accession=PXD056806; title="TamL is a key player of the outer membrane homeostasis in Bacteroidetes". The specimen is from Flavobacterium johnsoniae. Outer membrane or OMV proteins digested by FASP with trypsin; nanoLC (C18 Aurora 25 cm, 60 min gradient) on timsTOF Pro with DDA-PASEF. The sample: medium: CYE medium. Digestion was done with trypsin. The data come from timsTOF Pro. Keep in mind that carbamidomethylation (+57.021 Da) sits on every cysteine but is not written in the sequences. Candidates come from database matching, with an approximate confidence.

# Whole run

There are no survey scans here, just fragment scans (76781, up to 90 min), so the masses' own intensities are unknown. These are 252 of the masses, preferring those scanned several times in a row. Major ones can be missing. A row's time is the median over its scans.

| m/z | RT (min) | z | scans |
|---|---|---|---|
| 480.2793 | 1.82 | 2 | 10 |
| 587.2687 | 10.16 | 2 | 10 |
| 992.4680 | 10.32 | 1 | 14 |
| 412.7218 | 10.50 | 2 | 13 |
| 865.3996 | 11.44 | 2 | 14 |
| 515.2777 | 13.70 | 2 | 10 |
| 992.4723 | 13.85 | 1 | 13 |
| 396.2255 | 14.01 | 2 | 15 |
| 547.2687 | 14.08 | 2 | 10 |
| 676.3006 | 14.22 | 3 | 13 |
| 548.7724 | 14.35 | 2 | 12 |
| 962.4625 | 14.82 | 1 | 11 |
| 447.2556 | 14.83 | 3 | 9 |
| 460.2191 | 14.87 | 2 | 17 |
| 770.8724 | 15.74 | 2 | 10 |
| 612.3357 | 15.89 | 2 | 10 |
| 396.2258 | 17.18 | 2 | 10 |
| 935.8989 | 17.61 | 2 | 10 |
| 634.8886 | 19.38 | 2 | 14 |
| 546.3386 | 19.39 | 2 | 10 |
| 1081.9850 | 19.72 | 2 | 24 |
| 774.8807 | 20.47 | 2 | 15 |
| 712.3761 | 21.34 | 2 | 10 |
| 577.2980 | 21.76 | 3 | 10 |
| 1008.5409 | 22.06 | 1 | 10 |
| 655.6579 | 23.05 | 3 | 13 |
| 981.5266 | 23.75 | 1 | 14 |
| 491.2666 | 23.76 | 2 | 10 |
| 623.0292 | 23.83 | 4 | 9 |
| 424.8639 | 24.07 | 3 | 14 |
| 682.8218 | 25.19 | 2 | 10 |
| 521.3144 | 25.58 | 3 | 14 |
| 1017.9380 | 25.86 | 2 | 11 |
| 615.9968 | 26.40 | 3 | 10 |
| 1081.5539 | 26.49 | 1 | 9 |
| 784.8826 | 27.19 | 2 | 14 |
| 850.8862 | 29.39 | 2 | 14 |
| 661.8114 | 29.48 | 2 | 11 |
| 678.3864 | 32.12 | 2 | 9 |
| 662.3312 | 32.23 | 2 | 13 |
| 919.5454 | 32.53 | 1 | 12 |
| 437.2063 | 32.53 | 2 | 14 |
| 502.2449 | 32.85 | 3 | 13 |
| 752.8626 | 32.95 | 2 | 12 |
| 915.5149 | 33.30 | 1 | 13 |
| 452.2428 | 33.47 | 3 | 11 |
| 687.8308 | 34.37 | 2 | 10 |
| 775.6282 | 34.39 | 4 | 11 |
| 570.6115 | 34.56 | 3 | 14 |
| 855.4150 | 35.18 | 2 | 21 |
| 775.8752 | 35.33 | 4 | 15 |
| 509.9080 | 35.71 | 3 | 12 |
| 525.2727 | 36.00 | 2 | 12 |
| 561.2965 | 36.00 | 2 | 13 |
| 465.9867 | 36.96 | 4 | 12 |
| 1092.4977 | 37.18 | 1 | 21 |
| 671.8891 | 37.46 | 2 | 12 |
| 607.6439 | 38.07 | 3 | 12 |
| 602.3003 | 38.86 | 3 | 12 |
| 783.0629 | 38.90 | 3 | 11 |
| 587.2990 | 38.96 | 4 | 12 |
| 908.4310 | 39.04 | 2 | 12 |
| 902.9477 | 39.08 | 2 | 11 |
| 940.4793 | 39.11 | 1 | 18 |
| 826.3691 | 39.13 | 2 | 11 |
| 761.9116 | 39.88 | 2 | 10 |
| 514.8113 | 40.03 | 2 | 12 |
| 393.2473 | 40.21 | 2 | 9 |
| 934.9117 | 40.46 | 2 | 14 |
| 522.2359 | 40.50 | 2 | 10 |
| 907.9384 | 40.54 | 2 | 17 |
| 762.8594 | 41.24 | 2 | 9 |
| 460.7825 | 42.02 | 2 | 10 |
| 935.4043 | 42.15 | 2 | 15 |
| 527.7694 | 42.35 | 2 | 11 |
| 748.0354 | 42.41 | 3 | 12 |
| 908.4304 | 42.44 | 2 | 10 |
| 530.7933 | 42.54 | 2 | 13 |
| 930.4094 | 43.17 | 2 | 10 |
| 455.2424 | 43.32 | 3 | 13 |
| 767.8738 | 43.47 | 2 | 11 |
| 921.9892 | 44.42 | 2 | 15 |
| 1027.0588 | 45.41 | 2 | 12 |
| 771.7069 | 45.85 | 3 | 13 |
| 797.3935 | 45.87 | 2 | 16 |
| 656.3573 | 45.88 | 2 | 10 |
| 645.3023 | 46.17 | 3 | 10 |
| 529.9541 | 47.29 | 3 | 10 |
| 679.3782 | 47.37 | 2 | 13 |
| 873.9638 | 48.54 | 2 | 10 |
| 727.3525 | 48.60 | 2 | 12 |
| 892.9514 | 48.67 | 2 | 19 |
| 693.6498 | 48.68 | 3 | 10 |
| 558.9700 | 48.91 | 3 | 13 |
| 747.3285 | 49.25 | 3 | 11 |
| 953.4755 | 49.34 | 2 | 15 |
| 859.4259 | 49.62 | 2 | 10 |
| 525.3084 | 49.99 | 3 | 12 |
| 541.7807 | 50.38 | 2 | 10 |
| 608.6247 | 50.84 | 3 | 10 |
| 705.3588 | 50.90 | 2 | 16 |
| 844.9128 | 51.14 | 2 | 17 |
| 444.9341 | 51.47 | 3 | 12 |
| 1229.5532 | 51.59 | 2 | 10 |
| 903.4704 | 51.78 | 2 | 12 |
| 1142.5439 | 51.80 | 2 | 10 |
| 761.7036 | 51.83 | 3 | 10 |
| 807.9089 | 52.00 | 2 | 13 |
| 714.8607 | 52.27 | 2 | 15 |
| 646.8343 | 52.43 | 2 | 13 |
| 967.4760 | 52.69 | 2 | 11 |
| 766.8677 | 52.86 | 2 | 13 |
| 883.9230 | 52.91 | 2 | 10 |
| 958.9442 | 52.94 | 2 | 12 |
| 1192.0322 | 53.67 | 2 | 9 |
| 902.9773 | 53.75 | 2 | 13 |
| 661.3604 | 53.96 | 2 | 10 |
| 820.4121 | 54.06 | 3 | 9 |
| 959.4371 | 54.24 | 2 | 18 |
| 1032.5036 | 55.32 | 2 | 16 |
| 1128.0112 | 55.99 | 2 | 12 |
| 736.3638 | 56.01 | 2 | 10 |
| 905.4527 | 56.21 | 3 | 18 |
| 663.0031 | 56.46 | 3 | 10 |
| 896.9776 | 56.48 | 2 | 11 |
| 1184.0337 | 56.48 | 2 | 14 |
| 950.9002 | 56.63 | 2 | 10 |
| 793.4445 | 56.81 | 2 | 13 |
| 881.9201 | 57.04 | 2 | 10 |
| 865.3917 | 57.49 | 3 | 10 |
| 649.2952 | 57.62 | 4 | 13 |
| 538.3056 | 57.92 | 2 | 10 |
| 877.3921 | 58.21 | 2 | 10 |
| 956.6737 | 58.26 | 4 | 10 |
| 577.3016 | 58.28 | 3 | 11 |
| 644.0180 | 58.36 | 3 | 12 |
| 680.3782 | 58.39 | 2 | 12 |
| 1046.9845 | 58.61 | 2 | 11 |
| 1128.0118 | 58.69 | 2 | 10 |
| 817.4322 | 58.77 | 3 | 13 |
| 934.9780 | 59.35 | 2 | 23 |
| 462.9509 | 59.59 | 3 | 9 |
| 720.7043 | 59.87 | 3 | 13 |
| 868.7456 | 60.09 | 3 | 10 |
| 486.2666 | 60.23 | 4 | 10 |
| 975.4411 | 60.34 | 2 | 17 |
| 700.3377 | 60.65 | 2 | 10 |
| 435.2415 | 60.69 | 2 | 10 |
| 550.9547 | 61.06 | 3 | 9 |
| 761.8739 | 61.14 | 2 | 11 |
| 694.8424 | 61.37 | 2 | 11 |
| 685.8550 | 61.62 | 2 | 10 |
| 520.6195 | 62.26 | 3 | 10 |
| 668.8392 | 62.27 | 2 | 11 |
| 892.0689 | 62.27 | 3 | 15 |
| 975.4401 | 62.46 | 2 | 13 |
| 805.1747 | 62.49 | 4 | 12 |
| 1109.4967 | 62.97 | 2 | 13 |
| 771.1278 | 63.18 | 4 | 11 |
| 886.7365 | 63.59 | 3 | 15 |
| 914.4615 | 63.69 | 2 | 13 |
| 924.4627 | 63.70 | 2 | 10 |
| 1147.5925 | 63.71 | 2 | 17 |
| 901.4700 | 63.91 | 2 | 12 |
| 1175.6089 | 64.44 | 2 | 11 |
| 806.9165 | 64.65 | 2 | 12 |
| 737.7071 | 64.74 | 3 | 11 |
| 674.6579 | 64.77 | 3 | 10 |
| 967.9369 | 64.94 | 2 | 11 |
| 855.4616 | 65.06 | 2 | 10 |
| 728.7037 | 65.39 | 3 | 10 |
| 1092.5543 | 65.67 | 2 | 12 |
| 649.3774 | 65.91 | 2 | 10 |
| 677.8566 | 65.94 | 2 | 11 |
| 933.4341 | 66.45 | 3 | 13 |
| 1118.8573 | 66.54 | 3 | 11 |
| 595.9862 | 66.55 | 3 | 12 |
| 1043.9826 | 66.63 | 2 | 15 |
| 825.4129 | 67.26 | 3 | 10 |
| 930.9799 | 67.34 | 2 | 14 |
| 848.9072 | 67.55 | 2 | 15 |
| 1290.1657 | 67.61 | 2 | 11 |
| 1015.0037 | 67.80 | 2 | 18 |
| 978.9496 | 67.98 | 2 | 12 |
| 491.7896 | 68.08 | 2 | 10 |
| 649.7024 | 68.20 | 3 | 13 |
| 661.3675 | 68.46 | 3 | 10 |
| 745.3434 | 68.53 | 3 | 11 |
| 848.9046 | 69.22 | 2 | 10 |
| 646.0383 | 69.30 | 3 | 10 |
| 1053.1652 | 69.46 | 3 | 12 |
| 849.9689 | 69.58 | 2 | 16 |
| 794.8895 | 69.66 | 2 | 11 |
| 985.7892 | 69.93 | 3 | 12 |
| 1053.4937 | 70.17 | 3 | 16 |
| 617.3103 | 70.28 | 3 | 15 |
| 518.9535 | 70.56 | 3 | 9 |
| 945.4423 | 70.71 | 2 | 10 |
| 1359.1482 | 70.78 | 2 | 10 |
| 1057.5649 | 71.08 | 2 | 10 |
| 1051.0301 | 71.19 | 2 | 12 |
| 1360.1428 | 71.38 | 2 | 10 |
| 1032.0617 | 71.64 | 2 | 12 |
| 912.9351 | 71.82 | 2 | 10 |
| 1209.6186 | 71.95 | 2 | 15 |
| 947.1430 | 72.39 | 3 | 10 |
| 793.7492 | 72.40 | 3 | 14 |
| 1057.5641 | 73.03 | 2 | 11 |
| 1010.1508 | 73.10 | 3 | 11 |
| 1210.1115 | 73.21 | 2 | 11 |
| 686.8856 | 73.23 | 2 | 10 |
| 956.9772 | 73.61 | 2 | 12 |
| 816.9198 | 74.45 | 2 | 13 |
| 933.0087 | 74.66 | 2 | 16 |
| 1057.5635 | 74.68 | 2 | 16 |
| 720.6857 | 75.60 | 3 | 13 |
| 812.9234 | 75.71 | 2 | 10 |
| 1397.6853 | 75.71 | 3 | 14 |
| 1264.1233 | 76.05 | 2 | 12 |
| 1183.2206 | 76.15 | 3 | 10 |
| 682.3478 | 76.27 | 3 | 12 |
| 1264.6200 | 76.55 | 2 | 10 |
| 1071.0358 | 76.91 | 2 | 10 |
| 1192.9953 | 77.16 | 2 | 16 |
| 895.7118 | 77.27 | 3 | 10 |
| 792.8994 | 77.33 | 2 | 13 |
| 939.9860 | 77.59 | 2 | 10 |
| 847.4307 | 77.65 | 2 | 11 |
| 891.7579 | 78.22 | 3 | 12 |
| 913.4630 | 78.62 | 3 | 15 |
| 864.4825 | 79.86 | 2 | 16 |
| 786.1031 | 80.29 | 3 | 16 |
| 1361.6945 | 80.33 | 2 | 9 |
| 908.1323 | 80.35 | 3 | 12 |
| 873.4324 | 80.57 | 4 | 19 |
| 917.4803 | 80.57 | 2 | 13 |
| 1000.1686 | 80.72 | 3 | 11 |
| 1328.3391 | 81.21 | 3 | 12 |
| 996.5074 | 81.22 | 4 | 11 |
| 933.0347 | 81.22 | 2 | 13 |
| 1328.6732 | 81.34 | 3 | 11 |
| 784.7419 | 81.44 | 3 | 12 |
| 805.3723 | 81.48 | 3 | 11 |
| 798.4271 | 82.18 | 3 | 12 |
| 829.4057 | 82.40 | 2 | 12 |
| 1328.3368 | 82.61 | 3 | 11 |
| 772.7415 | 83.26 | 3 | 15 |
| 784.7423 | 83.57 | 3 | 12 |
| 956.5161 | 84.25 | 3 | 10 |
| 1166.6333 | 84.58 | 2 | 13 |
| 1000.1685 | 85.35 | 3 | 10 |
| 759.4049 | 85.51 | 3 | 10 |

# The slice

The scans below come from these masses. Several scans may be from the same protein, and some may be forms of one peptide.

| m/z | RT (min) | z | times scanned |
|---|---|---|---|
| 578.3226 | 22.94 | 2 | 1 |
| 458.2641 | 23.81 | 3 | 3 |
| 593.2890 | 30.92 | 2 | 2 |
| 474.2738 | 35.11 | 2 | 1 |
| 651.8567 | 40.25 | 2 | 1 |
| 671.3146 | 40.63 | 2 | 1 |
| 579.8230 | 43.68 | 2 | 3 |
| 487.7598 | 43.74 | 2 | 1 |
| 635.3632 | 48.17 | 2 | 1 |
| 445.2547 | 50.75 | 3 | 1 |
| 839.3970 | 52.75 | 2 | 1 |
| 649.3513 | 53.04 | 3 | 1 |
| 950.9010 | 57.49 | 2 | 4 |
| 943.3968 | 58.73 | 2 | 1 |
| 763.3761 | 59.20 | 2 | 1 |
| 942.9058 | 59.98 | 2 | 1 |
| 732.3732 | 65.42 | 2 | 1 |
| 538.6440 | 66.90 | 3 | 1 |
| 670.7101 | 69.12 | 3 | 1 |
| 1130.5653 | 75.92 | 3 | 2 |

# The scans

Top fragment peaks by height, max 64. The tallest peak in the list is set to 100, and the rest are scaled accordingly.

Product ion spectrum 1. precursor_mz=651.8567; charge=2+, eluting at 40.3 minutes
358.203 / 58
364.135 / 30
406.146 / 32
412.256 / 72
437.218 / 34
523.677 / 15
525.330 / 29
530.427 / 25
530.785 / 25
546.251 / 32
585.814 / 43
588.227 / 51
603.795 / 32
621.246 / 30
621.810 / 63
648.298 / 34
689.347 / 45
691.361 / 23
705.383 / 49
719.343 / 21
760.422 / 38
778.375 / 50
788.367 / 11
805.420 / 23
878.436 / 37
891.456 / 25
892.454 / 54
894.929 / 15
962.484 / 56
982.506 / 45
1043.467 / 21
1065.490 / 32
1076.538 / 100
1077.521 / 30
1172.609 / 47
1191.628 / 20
Peak identities: 358.203 y3, 778.375 y6, 891.456 y7, 962.484 y8, 1076.538 y9, 412.256 b4, 525.330 b5, 1172.609 y10-NH3
Leading candidate: ILNAIEYQNPK
Chance of being right: 0.50
Runners-up: IINAIEYQNPK (0.50)
From: Transglutaminase (BKM63_18140, A0A1J7CMA7)

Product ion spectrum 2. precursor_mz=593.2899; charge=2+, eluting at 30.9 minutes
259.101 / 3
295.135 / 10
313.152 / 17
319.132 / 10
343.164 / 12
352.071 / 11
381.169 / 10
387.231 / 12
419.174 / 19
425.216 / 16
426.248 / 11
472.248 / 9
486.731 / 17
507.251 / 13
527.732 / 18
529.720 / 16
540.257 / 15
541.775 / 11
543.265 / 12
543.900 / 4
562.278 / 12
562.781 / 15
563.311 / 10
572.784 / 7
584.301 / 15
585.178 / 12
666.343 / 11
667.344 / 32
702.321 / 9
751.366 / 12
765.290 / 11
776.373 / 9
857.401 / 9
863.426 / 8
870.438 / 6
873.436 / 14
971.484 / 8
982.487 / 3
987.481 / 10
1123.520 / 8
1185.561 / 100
Peak identities: 562.278 y4, 776.373 y6, 873.436 y7, 987.481 y8, 313.152 b3, 295.135 b3-H2O
Leading candidate: TPNPDVLCNR
Chance of being right: 0.90
Runners-up: -
From: tRNA-specific 2-thiouridylase MnmA (mnmA, A5FHA9)

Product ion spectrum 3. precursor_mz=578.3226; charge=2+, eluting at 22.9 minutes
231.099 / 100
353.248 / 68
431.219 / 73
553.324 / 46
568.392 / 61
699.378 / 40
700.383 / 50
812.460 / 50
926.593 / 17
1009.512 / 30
Peak identities: 699.378 y6, 812.460 y7, 231.099 b2, 1009.512 b9
Leading candidate: TEIISTIHNK
Chance of being right: 0.90
Runners-up: -
From: Glycosyltransferase involved in cell wall bisynthesis (SAMN05444388_105264, A0A1M5P7H1)

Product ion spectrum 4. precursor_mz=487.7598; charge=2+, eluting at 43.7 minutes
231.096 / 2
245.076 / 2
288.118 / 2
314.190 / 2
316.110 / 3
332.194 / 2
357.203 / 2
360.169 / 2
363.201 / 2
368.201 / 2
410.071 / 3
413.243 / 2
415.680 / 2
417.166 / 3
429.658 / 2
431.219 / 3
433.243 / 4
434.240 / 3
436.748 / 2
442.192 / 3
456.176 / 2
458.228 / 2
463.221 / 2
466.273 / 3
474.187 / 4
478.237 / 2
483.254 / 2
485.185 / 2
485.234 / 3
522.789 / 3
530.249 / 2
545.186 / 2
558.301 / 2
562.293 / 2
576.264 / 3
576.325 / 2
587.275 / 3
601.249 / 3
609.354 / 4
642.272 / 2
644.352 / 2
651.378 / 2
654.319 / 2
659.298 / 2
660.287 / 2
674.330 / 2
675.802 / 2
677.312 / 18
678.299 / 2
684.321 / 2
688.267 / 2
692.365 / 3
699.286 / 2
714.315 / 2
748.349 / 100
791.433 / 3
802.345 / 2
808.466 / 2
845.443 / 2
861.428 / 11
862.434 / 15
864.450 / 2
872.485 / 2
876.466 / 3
Peak identities: 332.194 y3, 433.243 y4, 562.293 y5, 677.312 y6, 748.349 y7, 861.428 y8, 431.219 y8++, 413.243 b4, 659.298 y6-H2O, 660.287 y6-NH3, 231.096 ET internal, 245.076 DE internal, 288.118 ETG internal, 417.166 ADET internal
Leading candidate: ILADETGQK
Chance of being right: 0.99
Runners-up: -
From: GldK (gldK, Q5EGM5)

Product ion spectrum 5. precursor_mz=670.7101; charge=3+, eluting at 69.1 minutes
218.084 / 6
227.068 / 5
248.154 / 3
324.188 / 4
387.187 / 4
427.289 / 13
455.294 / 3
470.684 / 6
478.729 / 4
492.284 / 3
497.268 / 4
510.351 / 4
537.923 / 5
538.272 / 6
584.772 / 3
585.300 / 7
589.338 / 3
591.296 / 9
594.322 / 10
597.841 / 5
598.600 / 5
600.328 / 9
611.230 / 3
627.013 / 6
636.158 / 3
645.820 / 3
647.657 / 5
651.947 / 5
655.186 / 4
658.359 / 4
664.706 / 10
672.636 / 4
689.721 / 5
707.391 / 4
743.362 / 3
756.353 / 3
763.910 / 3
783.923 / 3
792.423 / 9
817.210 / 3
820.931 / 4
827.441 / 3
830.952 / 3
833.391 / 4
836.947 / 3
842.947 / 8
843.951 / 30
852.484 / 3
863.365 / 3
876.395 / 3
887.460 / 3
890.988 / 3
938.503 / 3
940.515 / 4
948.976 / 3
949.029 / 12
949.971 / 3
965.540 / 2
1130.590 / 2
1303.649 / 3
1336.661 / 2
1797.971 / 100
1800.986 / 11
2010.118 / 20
Peak identities: 591.296 y5, 658.359 y11++, 763.910 y13++, 792.423 y14++, 842.947 y15++, 1797.971 y16, 949.029 y17++, 427.289 b4, 940.515 y17-NH3++, 664.706 precursor-H2O+++, 2010.118 precursor
Leading candidate: IVLTGNPVRQDLIDIDTK
Chance of being right: 0.90
Runners-up: -
From: UDP-N-acetylglucosamine--N-acetylmuramyl-(pentapeptide) pyrophosphoryl-undecaprenol N-acetylglucosamine transferase (murG, A5FIY3)

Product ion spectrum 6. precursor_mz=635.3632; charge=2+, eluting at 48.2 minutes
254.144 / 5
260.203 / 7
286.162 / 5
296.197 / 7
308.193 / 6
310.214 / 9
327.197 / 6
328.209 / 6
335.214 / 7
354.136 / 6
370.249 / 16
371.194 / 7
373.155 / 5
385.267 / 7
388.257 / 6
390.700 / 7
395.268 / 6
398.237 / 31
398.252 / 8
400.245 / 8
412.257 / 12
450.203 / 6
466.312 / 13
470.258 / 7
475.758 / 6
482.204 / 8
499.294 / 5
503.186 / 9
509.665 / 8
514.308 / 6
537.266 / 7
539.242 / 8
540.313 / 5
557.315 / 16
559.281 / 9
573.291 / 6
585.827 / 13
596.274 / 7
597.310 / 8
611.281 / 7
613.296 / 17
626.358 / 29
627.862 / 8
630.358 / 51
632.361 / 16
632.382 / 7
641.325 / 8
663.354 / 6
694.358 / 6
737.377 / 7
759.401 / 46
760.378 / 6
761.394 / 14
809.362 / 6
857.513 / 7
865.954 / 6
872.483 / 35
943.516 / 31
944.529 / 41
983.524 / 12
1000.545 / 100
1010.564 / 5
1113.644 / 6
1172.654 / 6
Peak identities: 388.257 y3, 630.358 y5, 759.401 y6, 872.483 y7, 943.516 y8, 1000.545 y9, 1113.644 y10, 557.315 y10++, 585.827 y11++, 327.197 b4, 398.237 b5, 499.294 y4-NH3, 371.194 y6-H2O++, 983.524 y9-NH3, 737.377 b8-NH3, 626.358 precursor-H2O++
Leading candidate: VGIGAIENQQLK
Chance of being right: 0.99
Runners-up: -
From: GTP pyrophosphokinase (SAMN05444388_10639, A0A1M5PTW2)

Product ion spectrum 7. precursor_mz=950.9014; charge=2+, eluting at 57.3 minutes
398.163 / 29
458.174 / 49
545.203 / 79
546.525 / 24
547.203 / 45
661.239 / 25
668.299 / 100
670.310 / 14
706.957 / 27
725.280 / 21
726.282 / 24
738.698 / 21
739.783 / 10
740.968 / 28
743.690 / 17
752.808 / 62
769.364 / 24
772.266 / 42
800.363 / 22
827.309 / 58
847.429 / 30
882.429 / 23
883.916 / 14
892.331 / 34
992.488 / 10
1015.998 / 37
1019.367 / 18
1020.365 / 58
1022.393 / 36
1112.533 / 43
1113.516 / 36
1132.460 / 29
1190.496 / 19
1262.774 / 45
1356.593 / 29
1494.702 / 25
Peak identities: 668.299 y5, 882.429 y7, 1112.533 y9, 1356.593 y11, 398.163 b3, 545.203 b4, 1019.367 b8, 1132.460 b9, 725.280 b6-CH4SO, 458.174 FYM[+15.9949] internal
Leading candidate: SFYM[+15.9949]DETEITNSEYR
Chance of being right: 0.90
Runners-up: -
From: GldK (gldK, Q5EGM5)

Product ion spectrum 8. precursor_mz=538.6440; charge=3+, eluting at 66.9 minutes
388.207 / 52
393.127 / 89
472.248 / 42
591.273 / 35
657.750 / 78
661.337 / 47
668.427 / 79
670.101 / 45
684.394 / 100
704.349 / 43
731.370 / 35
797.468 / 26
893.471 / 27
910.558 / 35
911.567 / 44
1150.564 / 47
Peak identities: 591.273 y5, 704.349 y6, 684.394 b6, 797.468 b7, 910.558 b8
Leading candidate: VLKEVDLILAEDTR
Chance of being right: 0.90
Runners-up: -
From: Ribosomal RNA small subunit methyltransferase I (rsmI, A0A1M5TFI6)

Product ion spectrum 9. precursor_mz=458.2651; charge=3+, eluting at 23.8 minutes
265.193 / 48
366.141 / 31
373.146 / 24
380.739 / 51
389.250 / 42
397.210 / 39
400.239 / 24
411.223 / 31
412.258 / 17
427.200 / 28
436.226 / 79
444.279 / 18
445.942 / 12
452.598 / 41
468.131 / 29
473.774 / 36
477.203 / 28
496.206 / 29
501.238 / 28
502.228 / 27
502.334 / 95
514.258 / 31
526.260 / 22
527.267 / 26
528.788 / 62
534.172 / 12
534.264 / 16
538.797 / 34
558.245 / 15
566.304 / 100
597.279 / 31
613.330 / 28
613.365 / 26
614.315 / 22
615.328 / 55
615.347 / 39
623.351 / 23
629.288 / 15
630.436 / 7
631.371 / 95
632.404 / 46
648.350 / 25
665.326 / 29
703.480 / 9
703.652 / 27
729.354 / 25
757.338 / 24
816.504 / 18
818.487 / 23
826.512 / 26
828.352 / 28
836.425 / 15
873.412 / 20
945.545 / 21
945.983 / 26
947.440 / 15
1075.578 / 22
Peak identities: 389.250 y3, 502.334 y4, 631.371 y5, 816.504 y7, 945.545 y8, 566.304 y10++, 614.315 b6, 436.226 b8++, 613.365 y5-H2O, 400.239 y7-NH3++, 528.788 y9-H2O++, 411.223 b4-NH3, 597.279 b6-NH3, 452.598 precursor-NH3+++
Leading candidate: KIGEEGKELLTR
Chance of being right: 0.99
Runners-up: -
From: GTP pyrophosphokinase (SAMN05444388_10639, A0A1M5PTW2)

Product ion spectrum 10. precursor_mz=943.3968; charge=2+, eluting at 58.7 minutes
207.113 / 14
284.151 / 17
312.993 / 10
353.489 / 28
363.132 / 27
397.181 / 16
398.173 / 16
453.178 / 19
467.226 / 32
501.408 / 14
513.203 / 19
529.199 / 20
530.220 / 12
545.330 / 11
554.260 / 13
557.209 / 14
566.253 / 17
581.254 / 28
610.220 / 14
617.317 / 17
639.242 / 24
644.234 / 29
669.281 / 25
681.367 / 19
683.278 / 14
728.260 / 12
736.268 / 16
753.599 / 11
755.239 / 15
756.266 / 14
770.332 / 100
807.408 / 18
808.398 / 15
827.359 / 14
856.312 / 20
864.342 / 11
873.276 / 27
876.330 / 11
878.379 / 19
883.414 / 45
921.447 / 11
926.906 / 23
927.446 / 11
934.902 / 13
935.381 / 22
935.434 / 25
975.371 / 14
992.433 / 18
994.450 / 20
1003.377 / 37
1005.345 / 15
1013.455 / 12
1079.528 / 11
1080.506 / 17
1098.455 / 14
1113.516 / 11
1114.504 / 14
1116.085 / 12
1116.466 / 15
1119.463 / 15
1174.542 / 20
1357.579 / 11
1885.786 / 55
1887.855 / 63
Peak identities: 467.226 y3, 554.260 y4, 669.281 y5, 770.332 y6, 883.414 y7, 1113.516 y9, 1357.579 y11, 398.173 b3, 644.234 b5, 1003.377 b8, 1116.466 b9, 994.450 y8-H2O, 856.312 b7-H2O, 1098.455 b9-H2O, 207.113 a2, 1885.786 precursor, 557.209 FYMD internal
Leading candidate: SFYMDETEITN[+0.9840]SEYR
Chance of being right: 0.99
Runners-up: -
From: GldK (gldK, Q5EGM5)

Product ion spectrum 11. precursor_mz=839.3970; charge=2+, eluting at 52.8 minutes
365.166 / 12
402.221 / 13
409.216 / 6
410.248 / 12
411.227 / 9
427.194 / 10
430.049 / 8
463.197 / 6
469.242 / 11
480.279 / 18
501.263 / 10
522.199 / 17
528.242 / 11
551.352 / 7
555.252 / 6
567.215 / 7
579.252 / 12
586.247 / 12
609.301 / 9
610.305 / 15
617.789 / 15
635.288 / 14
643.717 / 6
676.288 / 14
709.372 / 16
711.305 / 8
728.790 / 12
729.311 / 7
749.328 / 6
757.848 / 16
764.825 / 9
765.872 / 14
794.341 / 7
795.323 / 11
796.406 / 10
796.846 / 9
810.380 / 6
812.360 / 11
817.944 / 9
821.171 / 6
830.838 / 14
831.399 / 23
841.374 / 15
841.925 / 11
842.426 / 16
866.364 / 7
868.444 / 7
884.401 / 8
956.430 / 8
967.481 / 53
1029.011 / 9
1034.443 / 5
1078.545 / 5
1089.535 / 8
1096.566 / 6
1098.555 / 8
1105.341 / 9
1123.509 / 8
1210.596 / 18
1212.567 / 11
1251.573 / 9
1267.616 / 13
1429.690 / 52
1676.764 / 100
Peak identities: 409.216 y3, 609.301 y5, 967.481 y9, 1429.690 y13, 765.872 y14++, 711.305 b6, 812.360 b7, 794.341 b7-H2O, 795.323 b7-NH3, 866.364 b8-NH3, 1123.509 b11-NH3, 1251.573 b12-H2O, 463.197 YGNQ internal
Leading candidate: FTYGNQTASVAEFSR
Chance of being right: 0.90
Runners-up: -
From: FecR family protein (SAMN05444388_103132, A0A1M5KM28)

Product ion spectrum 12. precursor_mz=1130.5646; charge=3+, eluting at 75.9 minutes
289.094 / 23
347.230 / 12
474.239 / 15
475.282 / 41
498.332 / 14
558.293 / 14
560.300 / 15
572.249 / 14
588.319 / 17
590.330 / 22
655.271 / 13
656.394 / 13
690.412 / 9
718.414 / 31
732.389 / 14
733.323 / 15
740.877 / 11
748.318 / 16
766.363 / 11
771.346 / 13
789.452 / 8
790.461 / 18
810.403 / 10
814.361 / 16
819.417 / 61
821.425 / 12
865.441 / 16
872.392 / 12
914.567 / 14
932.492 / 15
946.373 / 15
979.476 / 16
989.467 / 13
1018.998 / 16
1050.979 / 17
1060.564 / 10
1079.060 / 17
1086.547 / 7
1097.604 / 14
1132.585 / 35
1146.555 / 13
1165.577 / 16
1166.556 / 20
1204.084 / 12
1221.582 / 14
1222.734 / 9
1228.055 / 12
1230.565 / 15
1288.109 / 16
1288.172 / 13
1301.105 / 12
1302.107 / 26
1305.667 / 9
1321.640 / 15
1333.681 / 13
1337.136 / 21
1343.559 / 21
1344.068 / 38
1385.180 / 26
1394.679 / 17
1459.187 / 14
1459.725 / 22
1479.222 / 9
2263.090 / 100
Peak identities: 347.230 y3, 475.282 y4, 732.389 y6, 819.417 y7, 1060.564 y9, 1333.681 y11, 740.877 y12++, 1301.105 y22++, 718.414 b6, 789.452 b7, 474.239 b4-H2O, 821.425 b15-H2O++, 1385.180 b24-NH3++
Leading candidate: TVYQLIAGNDVNKDQSYFLCQLSQEQLSK
Chance of being right: 0.90
Runners-up: -
From: tRNA-specific 2-thiouridylase MnmA (mnmA, A5FHA9)

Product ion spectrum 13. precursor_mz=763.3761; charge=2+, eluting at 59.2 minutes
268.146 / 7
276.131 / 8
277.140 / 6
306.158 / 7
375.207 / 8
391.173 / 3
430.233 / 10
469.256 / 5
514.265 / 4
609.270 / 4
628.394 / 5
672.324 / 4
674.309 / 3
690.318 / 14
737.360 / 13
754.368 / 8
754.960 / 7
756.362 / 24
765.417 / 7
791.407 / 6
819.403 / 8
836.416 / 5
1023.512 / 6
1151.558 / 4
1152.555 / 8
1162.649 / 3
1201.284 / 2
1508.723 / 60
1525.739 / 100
Peak identities: 306.158 y2, 609.270 y5, 737.360 y6, 836.416 y7, 1151.558 y9, 276.131 b2, 375.207 b3, 690.318 b5, 819.403 y7-NH3, 672.324 b5-H2O, 754.368 precursor-H2O++, 1525.739 precursor, 514.265 VEWV internal
Leading candidate: QFVEWVKDSTMR
Chance of being right: 0.99
Runners-up: -
From: GldK (gldK, Q5EGM5)

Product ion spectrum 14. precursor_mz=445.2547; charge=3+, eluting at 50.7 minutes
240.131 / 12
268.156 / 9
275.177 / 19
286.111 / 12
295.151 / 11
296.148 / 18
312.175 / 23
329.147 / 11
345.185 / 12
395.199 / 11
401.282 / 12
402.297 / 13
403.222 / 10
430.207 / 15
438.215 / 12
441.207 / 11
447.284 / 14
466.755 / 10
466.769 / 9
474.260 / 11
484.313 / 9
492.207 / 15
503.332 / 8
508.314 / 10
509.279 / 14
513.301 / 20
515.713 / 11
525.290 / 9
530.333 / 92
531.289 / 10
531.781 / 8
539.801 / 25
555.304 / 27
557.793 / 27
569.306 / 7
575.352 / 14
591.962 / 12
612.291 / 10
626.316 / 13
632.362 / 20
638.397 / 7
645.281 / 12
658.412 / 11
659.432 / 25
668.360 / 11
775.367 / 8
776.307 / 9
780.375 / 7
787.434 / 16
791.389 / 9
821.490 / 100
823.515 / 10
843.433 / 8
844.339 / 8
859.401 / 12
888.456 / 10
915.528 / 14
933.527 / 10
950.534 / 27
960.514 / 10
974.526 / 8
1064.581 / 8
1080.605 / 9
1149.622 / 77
Peak identities: 401.282 y3, 530.333 y4, 658.412 y5, 821.490 y6, 950.534 y7, 539.801 y8++, 1149.622 y9, 513.301 y4-NH3, 466.769 y7-H2O++, 531.289 y8-NH3++, 329.147 AQE internal, 484.313 KELL internal, 492.207 AQEY internal
Leading candidate: AIAQEYKELLR
Chance of being right: 0.99
Runners-up: -
From: GTP pyrophosphokinase (SAMN05444388_10639, A0A1M5PTW2)

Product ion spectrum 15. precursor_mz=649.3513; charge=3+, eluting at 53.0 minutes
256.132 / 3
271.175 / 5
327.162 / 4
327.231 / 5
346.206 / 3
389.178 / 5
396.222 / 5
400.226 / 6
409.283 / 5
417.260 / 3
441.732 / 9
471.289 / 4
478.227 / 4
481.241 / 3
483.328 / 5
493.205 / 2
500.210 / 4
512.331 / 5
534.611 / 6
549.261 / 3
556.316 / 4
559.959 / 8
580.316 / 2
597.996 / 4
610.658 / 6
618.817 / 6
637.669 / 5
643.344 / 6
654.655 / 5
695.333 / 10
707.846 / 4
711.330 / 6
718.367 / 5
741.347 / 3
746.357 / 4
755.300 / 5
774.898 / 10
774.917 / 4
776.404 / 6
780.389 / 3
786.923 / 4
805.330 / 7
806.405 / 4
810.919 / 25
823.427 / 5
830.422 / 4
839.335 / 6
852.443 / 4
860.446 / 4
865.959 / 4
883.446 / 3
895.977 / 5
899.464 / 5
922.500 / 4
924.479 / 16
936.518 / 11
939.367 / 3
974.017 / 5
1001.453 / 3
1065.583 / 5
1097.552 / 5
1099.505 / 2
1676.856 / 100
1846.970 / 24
Peak identities: 346.206 y3, 580.316 y5, 695.333 y6, 823.427 y7, 936.518 y8, 718.367 y12++, 774.898 y13++, 1676.856 y15, 1846.970 y17, 400.226 y4-NH3, 806.405 y7-NH3, 830.422 y15-NH3++, 643.344 precursor-H2O+++, 478.227 KDYA internal, 500.210 ENQQ internal
Leading candidate: VGIGAIENQQLKDYAAQK
Chance of being right: 0.99
Runners-up: -
From: GTP pyrophosphokinase (SAMN05444388_10639, A0A1M5PTW2)

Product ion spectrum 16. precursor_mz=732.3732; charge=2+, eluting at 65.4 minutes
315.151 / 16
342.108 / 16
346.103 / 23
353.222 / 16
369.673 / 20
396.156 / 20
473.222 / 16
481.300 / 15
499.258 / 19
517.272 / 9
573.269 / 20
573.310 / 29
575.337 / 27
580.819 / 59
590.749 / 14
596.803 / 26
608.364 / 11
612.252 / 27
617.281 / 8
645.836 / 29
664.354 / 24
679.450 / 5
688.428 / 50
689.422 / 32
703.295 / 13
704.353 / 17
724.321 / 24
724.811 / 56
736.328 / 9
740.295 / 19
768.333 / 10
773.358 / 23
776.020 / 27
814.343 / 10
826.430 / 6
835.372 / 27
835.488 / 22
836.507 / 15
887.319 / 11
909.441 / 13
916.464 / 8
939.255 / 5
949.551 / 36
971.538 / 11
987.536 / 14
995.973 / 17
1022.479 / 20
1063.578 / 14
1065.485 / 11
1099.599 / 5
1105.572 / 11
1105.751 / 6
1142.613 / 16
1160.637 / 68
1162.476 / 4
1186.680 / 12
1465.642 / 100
Peak identities: 575.337 y5, 688.428 y6, 835.488 y7, 949.551 y8, 1063.578 y9, 1160.637 y10, 580.819 y10++, 1142.613 y10-H2O
Leading candidate: SSEPNNFITEVVK
Chance of being right: 0.99
Runners-up: -
From: LETM1-like protein (SAMN05444388_102318, A0A1M6XAK3)

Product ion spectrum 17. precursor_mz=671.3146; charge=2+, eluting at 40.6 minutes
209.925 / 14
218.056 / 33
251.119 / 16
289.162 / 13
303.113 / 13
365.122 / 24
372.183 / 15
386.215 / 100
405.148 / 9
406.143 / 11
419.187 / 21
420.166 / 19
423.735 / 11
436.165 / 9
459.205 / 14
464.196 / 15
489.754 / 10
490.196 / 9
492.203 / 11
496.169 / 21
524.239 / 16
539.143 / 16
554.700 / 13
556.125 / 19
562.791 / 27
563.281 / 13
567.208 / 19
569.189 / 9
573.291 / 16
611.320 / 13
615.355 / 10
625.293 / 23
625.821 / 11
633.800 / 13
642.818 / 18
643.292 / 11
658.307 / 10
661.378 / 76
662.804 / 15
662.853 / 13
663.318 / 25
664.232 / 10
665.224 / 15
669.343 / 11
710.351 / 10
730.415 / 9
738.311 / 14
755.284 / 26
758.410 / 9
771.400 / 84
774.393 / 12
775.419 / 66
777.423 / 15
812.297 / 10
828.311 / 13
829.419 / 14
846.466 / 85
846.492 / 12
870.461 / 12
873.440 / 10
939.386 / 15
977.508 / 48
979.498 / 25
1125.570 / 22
Peak identities: 289.162 y2, 386.215 y3, 661.378 y5, 775.419 y6, 846.466 y7, 423.735 y7++, 977.508 y8, 562.791 y9++, 218.056 b2, 365.122 b3, 496.169 b4, 567.208 b5, 828.311 b7, 829.419 y7-NH3, 664.232 b6-NH3, 939.386 b8-NH3, 662.804 precursor-NH3++, 464.196 FMAN internal
Leading candidate: GCFMANFKPNR
Chance of being right: 0.99
Runners-up: -
From: GldK (gldK, Q5EGM5)

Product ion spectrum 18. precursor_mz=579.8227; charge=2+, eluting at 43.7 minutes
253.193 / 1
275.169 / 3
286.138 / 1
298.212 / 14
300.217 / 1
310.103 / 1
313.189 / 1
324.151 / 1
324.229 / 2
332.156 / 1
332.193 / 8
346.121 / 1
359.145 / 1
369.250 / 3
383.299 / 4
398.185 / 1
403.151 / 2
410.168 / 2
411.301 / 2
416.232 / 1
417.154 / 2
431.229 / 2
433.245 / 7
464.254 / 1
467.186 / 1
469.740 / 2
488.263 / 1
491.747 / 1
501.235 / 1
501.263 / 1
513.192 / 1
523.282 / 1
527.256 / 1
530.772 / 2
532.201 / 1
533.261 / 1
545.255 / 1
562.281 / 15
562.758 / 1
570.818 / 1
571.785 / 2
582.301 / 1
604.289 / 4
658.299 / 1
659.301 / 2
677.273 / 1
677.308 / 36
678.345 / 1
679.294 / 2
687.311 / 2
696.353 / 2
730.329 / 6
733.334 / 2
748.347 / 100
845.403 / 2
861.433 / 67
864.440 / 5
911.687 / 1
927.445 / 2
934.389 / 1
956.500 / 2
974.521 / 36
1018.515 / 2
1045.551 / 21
Against scan 4, this peptide measures about 184.13 Da heavier. The peaks in common include scan 4's y3, y4, y5, y6, y7 and y8. Moved by the same mass, divided by the ion's charge: that scan's y8++ to 523.282 (y10++ here).
Peak identities: 275.169 y2, 332.193 y3, 433.245 y4, 562.281 y5, 677.308 y6, 748.347 y7, 861.433 y8, 974.521 y9, 1045.551 y10, 523.282 y10++, 298.212 b3, 411.301 b4, 545.255 y5-NH3, 659.301 y6-H2O, 730.329 y7-H2O, 956.500 y9-H2O, 383.299 a4, 570.818 precursor-H2O++, 369.250 AILA internal
Leading candidate: LAILADETGQK
Chance of being right: 0.99
Runners-up: -
From: GldK (gldK, Q5EGM5)

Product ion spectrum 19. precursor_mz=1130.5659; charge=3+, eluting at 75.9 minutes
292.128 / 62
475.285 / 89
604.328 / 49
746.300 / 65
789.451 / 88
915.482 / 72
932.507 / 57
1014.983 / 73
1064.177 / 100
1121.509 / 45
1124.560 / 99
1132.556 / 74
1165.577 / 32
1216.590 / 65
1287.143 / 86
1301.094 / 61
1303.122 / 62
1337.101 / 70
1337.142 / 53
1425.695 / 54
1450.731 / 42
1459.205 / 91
Same precursor as scan 12 and at about the same time. Recurring here: scan 12's b7, y4 and y22++.
Peak identities: 475.285 y4, 604.328 y5, 932.507 y8, 1301.094 y22++, 789.451 b7, 1165.577 b20++, 915.482 y8-NH3, 1124.560 precursor-H2O+++
Leading candidate: TVYQLIAGNDVNKDQSYFLCQLSQEQLSK
Chance of being right: 0.60
Runners-up: -
From: tRNA-specific 2-thiouridylase MnmA (mnmA, A5FHA9), if the peptide is right

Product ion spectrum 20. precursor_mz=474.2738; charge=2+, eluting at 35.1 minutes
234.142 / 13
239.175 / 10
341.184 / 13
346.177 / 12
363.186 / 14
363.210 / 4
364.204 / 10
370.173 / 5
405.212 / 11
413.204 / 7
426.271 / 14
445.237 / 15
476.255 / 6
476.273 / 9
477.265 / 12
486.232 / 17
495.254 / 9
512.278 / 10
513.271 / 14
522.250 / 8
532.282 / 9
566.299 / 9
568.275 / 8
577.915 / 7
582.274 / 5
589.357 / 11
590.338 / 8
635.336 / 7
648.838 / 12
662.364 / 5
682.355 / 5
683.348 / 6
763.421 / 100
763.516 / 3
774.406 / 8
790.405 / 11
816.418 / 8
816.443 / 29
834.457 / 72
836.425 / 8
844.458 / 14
Peak identities: 234.142 y2, 363.186 y3, 476.273 y4, 589.357 y5, 763.421 y7, 834.457 y8, 816.443 y8-H2O, 341.184 b4-H2O
Leading candidate: LASSLLESK
Chance of being right: 0.99
Runners-up: -
From: UDP-N-acetylglucosamine--N-acetylmuramyl-(pentapeptide) pyrophosphoryl-undecaprenol N-acetylglucosamine transferase (murG, A5FIY3)

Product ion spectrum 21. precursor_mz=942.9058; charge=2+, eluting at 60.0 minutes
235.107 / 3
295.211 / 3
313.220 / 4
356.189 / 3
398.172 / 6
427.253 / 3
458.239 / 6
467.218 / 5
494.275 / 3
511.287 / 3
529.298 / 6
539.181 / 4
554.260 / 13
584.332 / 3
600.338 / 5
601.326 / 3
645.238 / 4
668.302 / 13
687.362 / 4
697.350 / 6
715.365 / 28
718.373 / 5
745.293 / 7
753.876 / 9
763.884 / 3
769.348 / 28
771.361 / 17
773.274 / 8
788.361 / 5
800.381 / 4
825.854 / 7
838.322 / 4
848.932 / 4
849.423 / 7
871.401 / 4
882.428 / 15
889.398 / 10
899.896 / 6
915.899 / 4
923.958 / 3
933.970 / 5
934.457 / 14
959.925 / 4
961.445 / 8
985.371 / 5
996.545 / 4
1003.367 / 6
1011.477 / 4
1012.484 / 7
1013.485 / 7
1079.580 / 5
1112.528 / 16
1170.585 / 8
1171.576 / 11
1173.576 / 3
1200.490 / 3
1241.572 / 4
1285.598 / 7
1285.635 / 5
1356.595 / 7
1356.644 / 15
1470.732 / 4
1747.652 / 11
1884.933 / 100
Compared with scan 10, the neutral mass is about 0.98 Da lighter. Recurring here: scan 10's b3, b8, y3 and y4. Moved by the same mass: scan 10's y5 to 668.302, y6 to 769.348, y7 to 882.428, y9 to 1112.528, y11 to 1356.595.
Peak identities: 467.218 y3, 554.260 y4, 668.302 y5, 769.348 y6, 882.428 y7, 1011.477 y8, 1112.528 y9, 1241.572 y10, 1356.595 y11, 825.854 y13++, 235.107 b2, 398.172 b3, 773.274 b6, 1003.367 b8, 985.371 b8-H2O, 745.293 a6, 539.181 YMDE internal
Leading candidate: SFYMDETEITNSEYR
Chance of being right: 0.99
Runners-up: -
From: GldK (gldK, Q5EGM5)
Apparently also in the isolation window: TSGLGIADPIATNDTPEGR/2 at m/z 942.97, with 458.239 y4, 529.298 b6, 600.338 b7, 715.365 b8, 788.361 y7, 889.398 y8, 996.545 b11, 1170.585 y11, 1285.598 y12, 1356.644 y13

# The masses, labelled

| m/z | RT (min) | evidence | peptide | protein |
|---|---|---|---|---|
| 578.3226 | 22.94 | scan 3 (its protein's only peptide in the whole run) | TEIISTIHNK | Glycosyltransferase involved in cell wall bisynthesis (A0A1M5P7H1) (rests on one peptide) |
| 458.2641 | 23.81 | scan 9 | KIGEEGKELLTR | GTP pyrophosphokinase (A0A1M5PTW2) |
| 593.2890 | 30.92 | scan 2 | TPNPDVLCNR | mnmA |
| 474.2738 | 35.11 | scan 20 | LASSLLESK | murG |
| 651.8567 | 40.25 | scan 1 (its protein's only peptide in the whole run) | ILNAIEYQNPK (I or L uncertain) | Transglutaminase (A0A1J7CMA7) (rests on one peptide) |
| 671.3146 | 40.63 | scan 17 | GCFMANFKPNR | gldK |
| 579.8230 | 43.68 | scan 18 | LAILADETGQK | gldK |
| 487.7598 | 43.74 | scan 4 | ILADETGQK | gldK |
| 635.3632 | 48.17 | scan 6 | VGIGAIENQQLK | GTP pyrophosphokinase (A0A1M5PTW2) |
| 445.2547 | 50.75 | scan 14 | AIAQEYKELLR | GTP pyrophosphokinase (A0A1M5PTW2) |
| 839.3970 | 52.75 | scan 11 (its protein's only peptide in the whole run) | FTYGNQTASVAEFSR | FecR family protein (A0A1M5KM28) (rests on one peptide) |
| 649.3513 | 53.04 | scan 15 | VGIGAIENQQLKDYAAQK | GTP pyrophosphokinase (A0A1M5PTW2) |
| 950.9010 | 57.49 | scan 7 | SFYM[+15.9949]DETEITNSEYR | gldK |
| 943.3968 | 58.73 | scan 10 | SFYMDETEITN[+0.9840]SEYR | gldK |
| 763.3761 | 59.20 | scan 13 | QFVEWVKDSTMR | gldK |
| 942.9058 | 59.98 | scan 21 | SFYMDETEITNSEYR | gldK |
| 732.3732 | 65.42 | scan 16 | SSEPNNFITEVVK | LETM1-like protein (A0A1M6XAK3) |
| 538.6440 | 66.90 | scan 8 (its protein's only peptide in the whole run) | VLKEVDLILAEDTR | rsmI (rests on one peptide) |
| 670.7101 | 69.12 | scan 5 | IVLTGNPVRQDLIDIDTK | murG |
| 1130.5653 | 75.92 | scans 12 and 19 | TVYQLIAGNDVNKDQSYFLCQLSQEQLSK | mnmA |

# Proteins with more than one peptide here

- Scans 2 and 12: 2 peptides of tRNA-specific 2-thiouridylase MnmA (mnmA, A5FHA9). These scans cover residues 93-102 and 138-166 of its 395 residues. Scan 19 may belong here too.
- Scans 4, 7, 10, 13, 17, 18 and 21: 5 peptides of GldK (gldK, Q5EGM5). These scans cover residues 74-100, 103-113 and 342-352 of its 464 residues.
- Scans 5 and 20: 2 peptides of UDP-N-acetylglucosamine--N-acetylmuramyl-(pentapeptide) pyrophosphoryl-undecaprenol N-acetylglucosamine transferase (murG, A5FIY3). These scans cover residues 80-88 and 160-177 of its 361 residues.
- Scans 6, 9, 14 and 15: 4 peptides of GTP pyrophosphokinase (SAMN05444388_10639, A0A1M5PTW2). These scans cover residues 12-22, 496-507 and 540-557 of its 740 residues.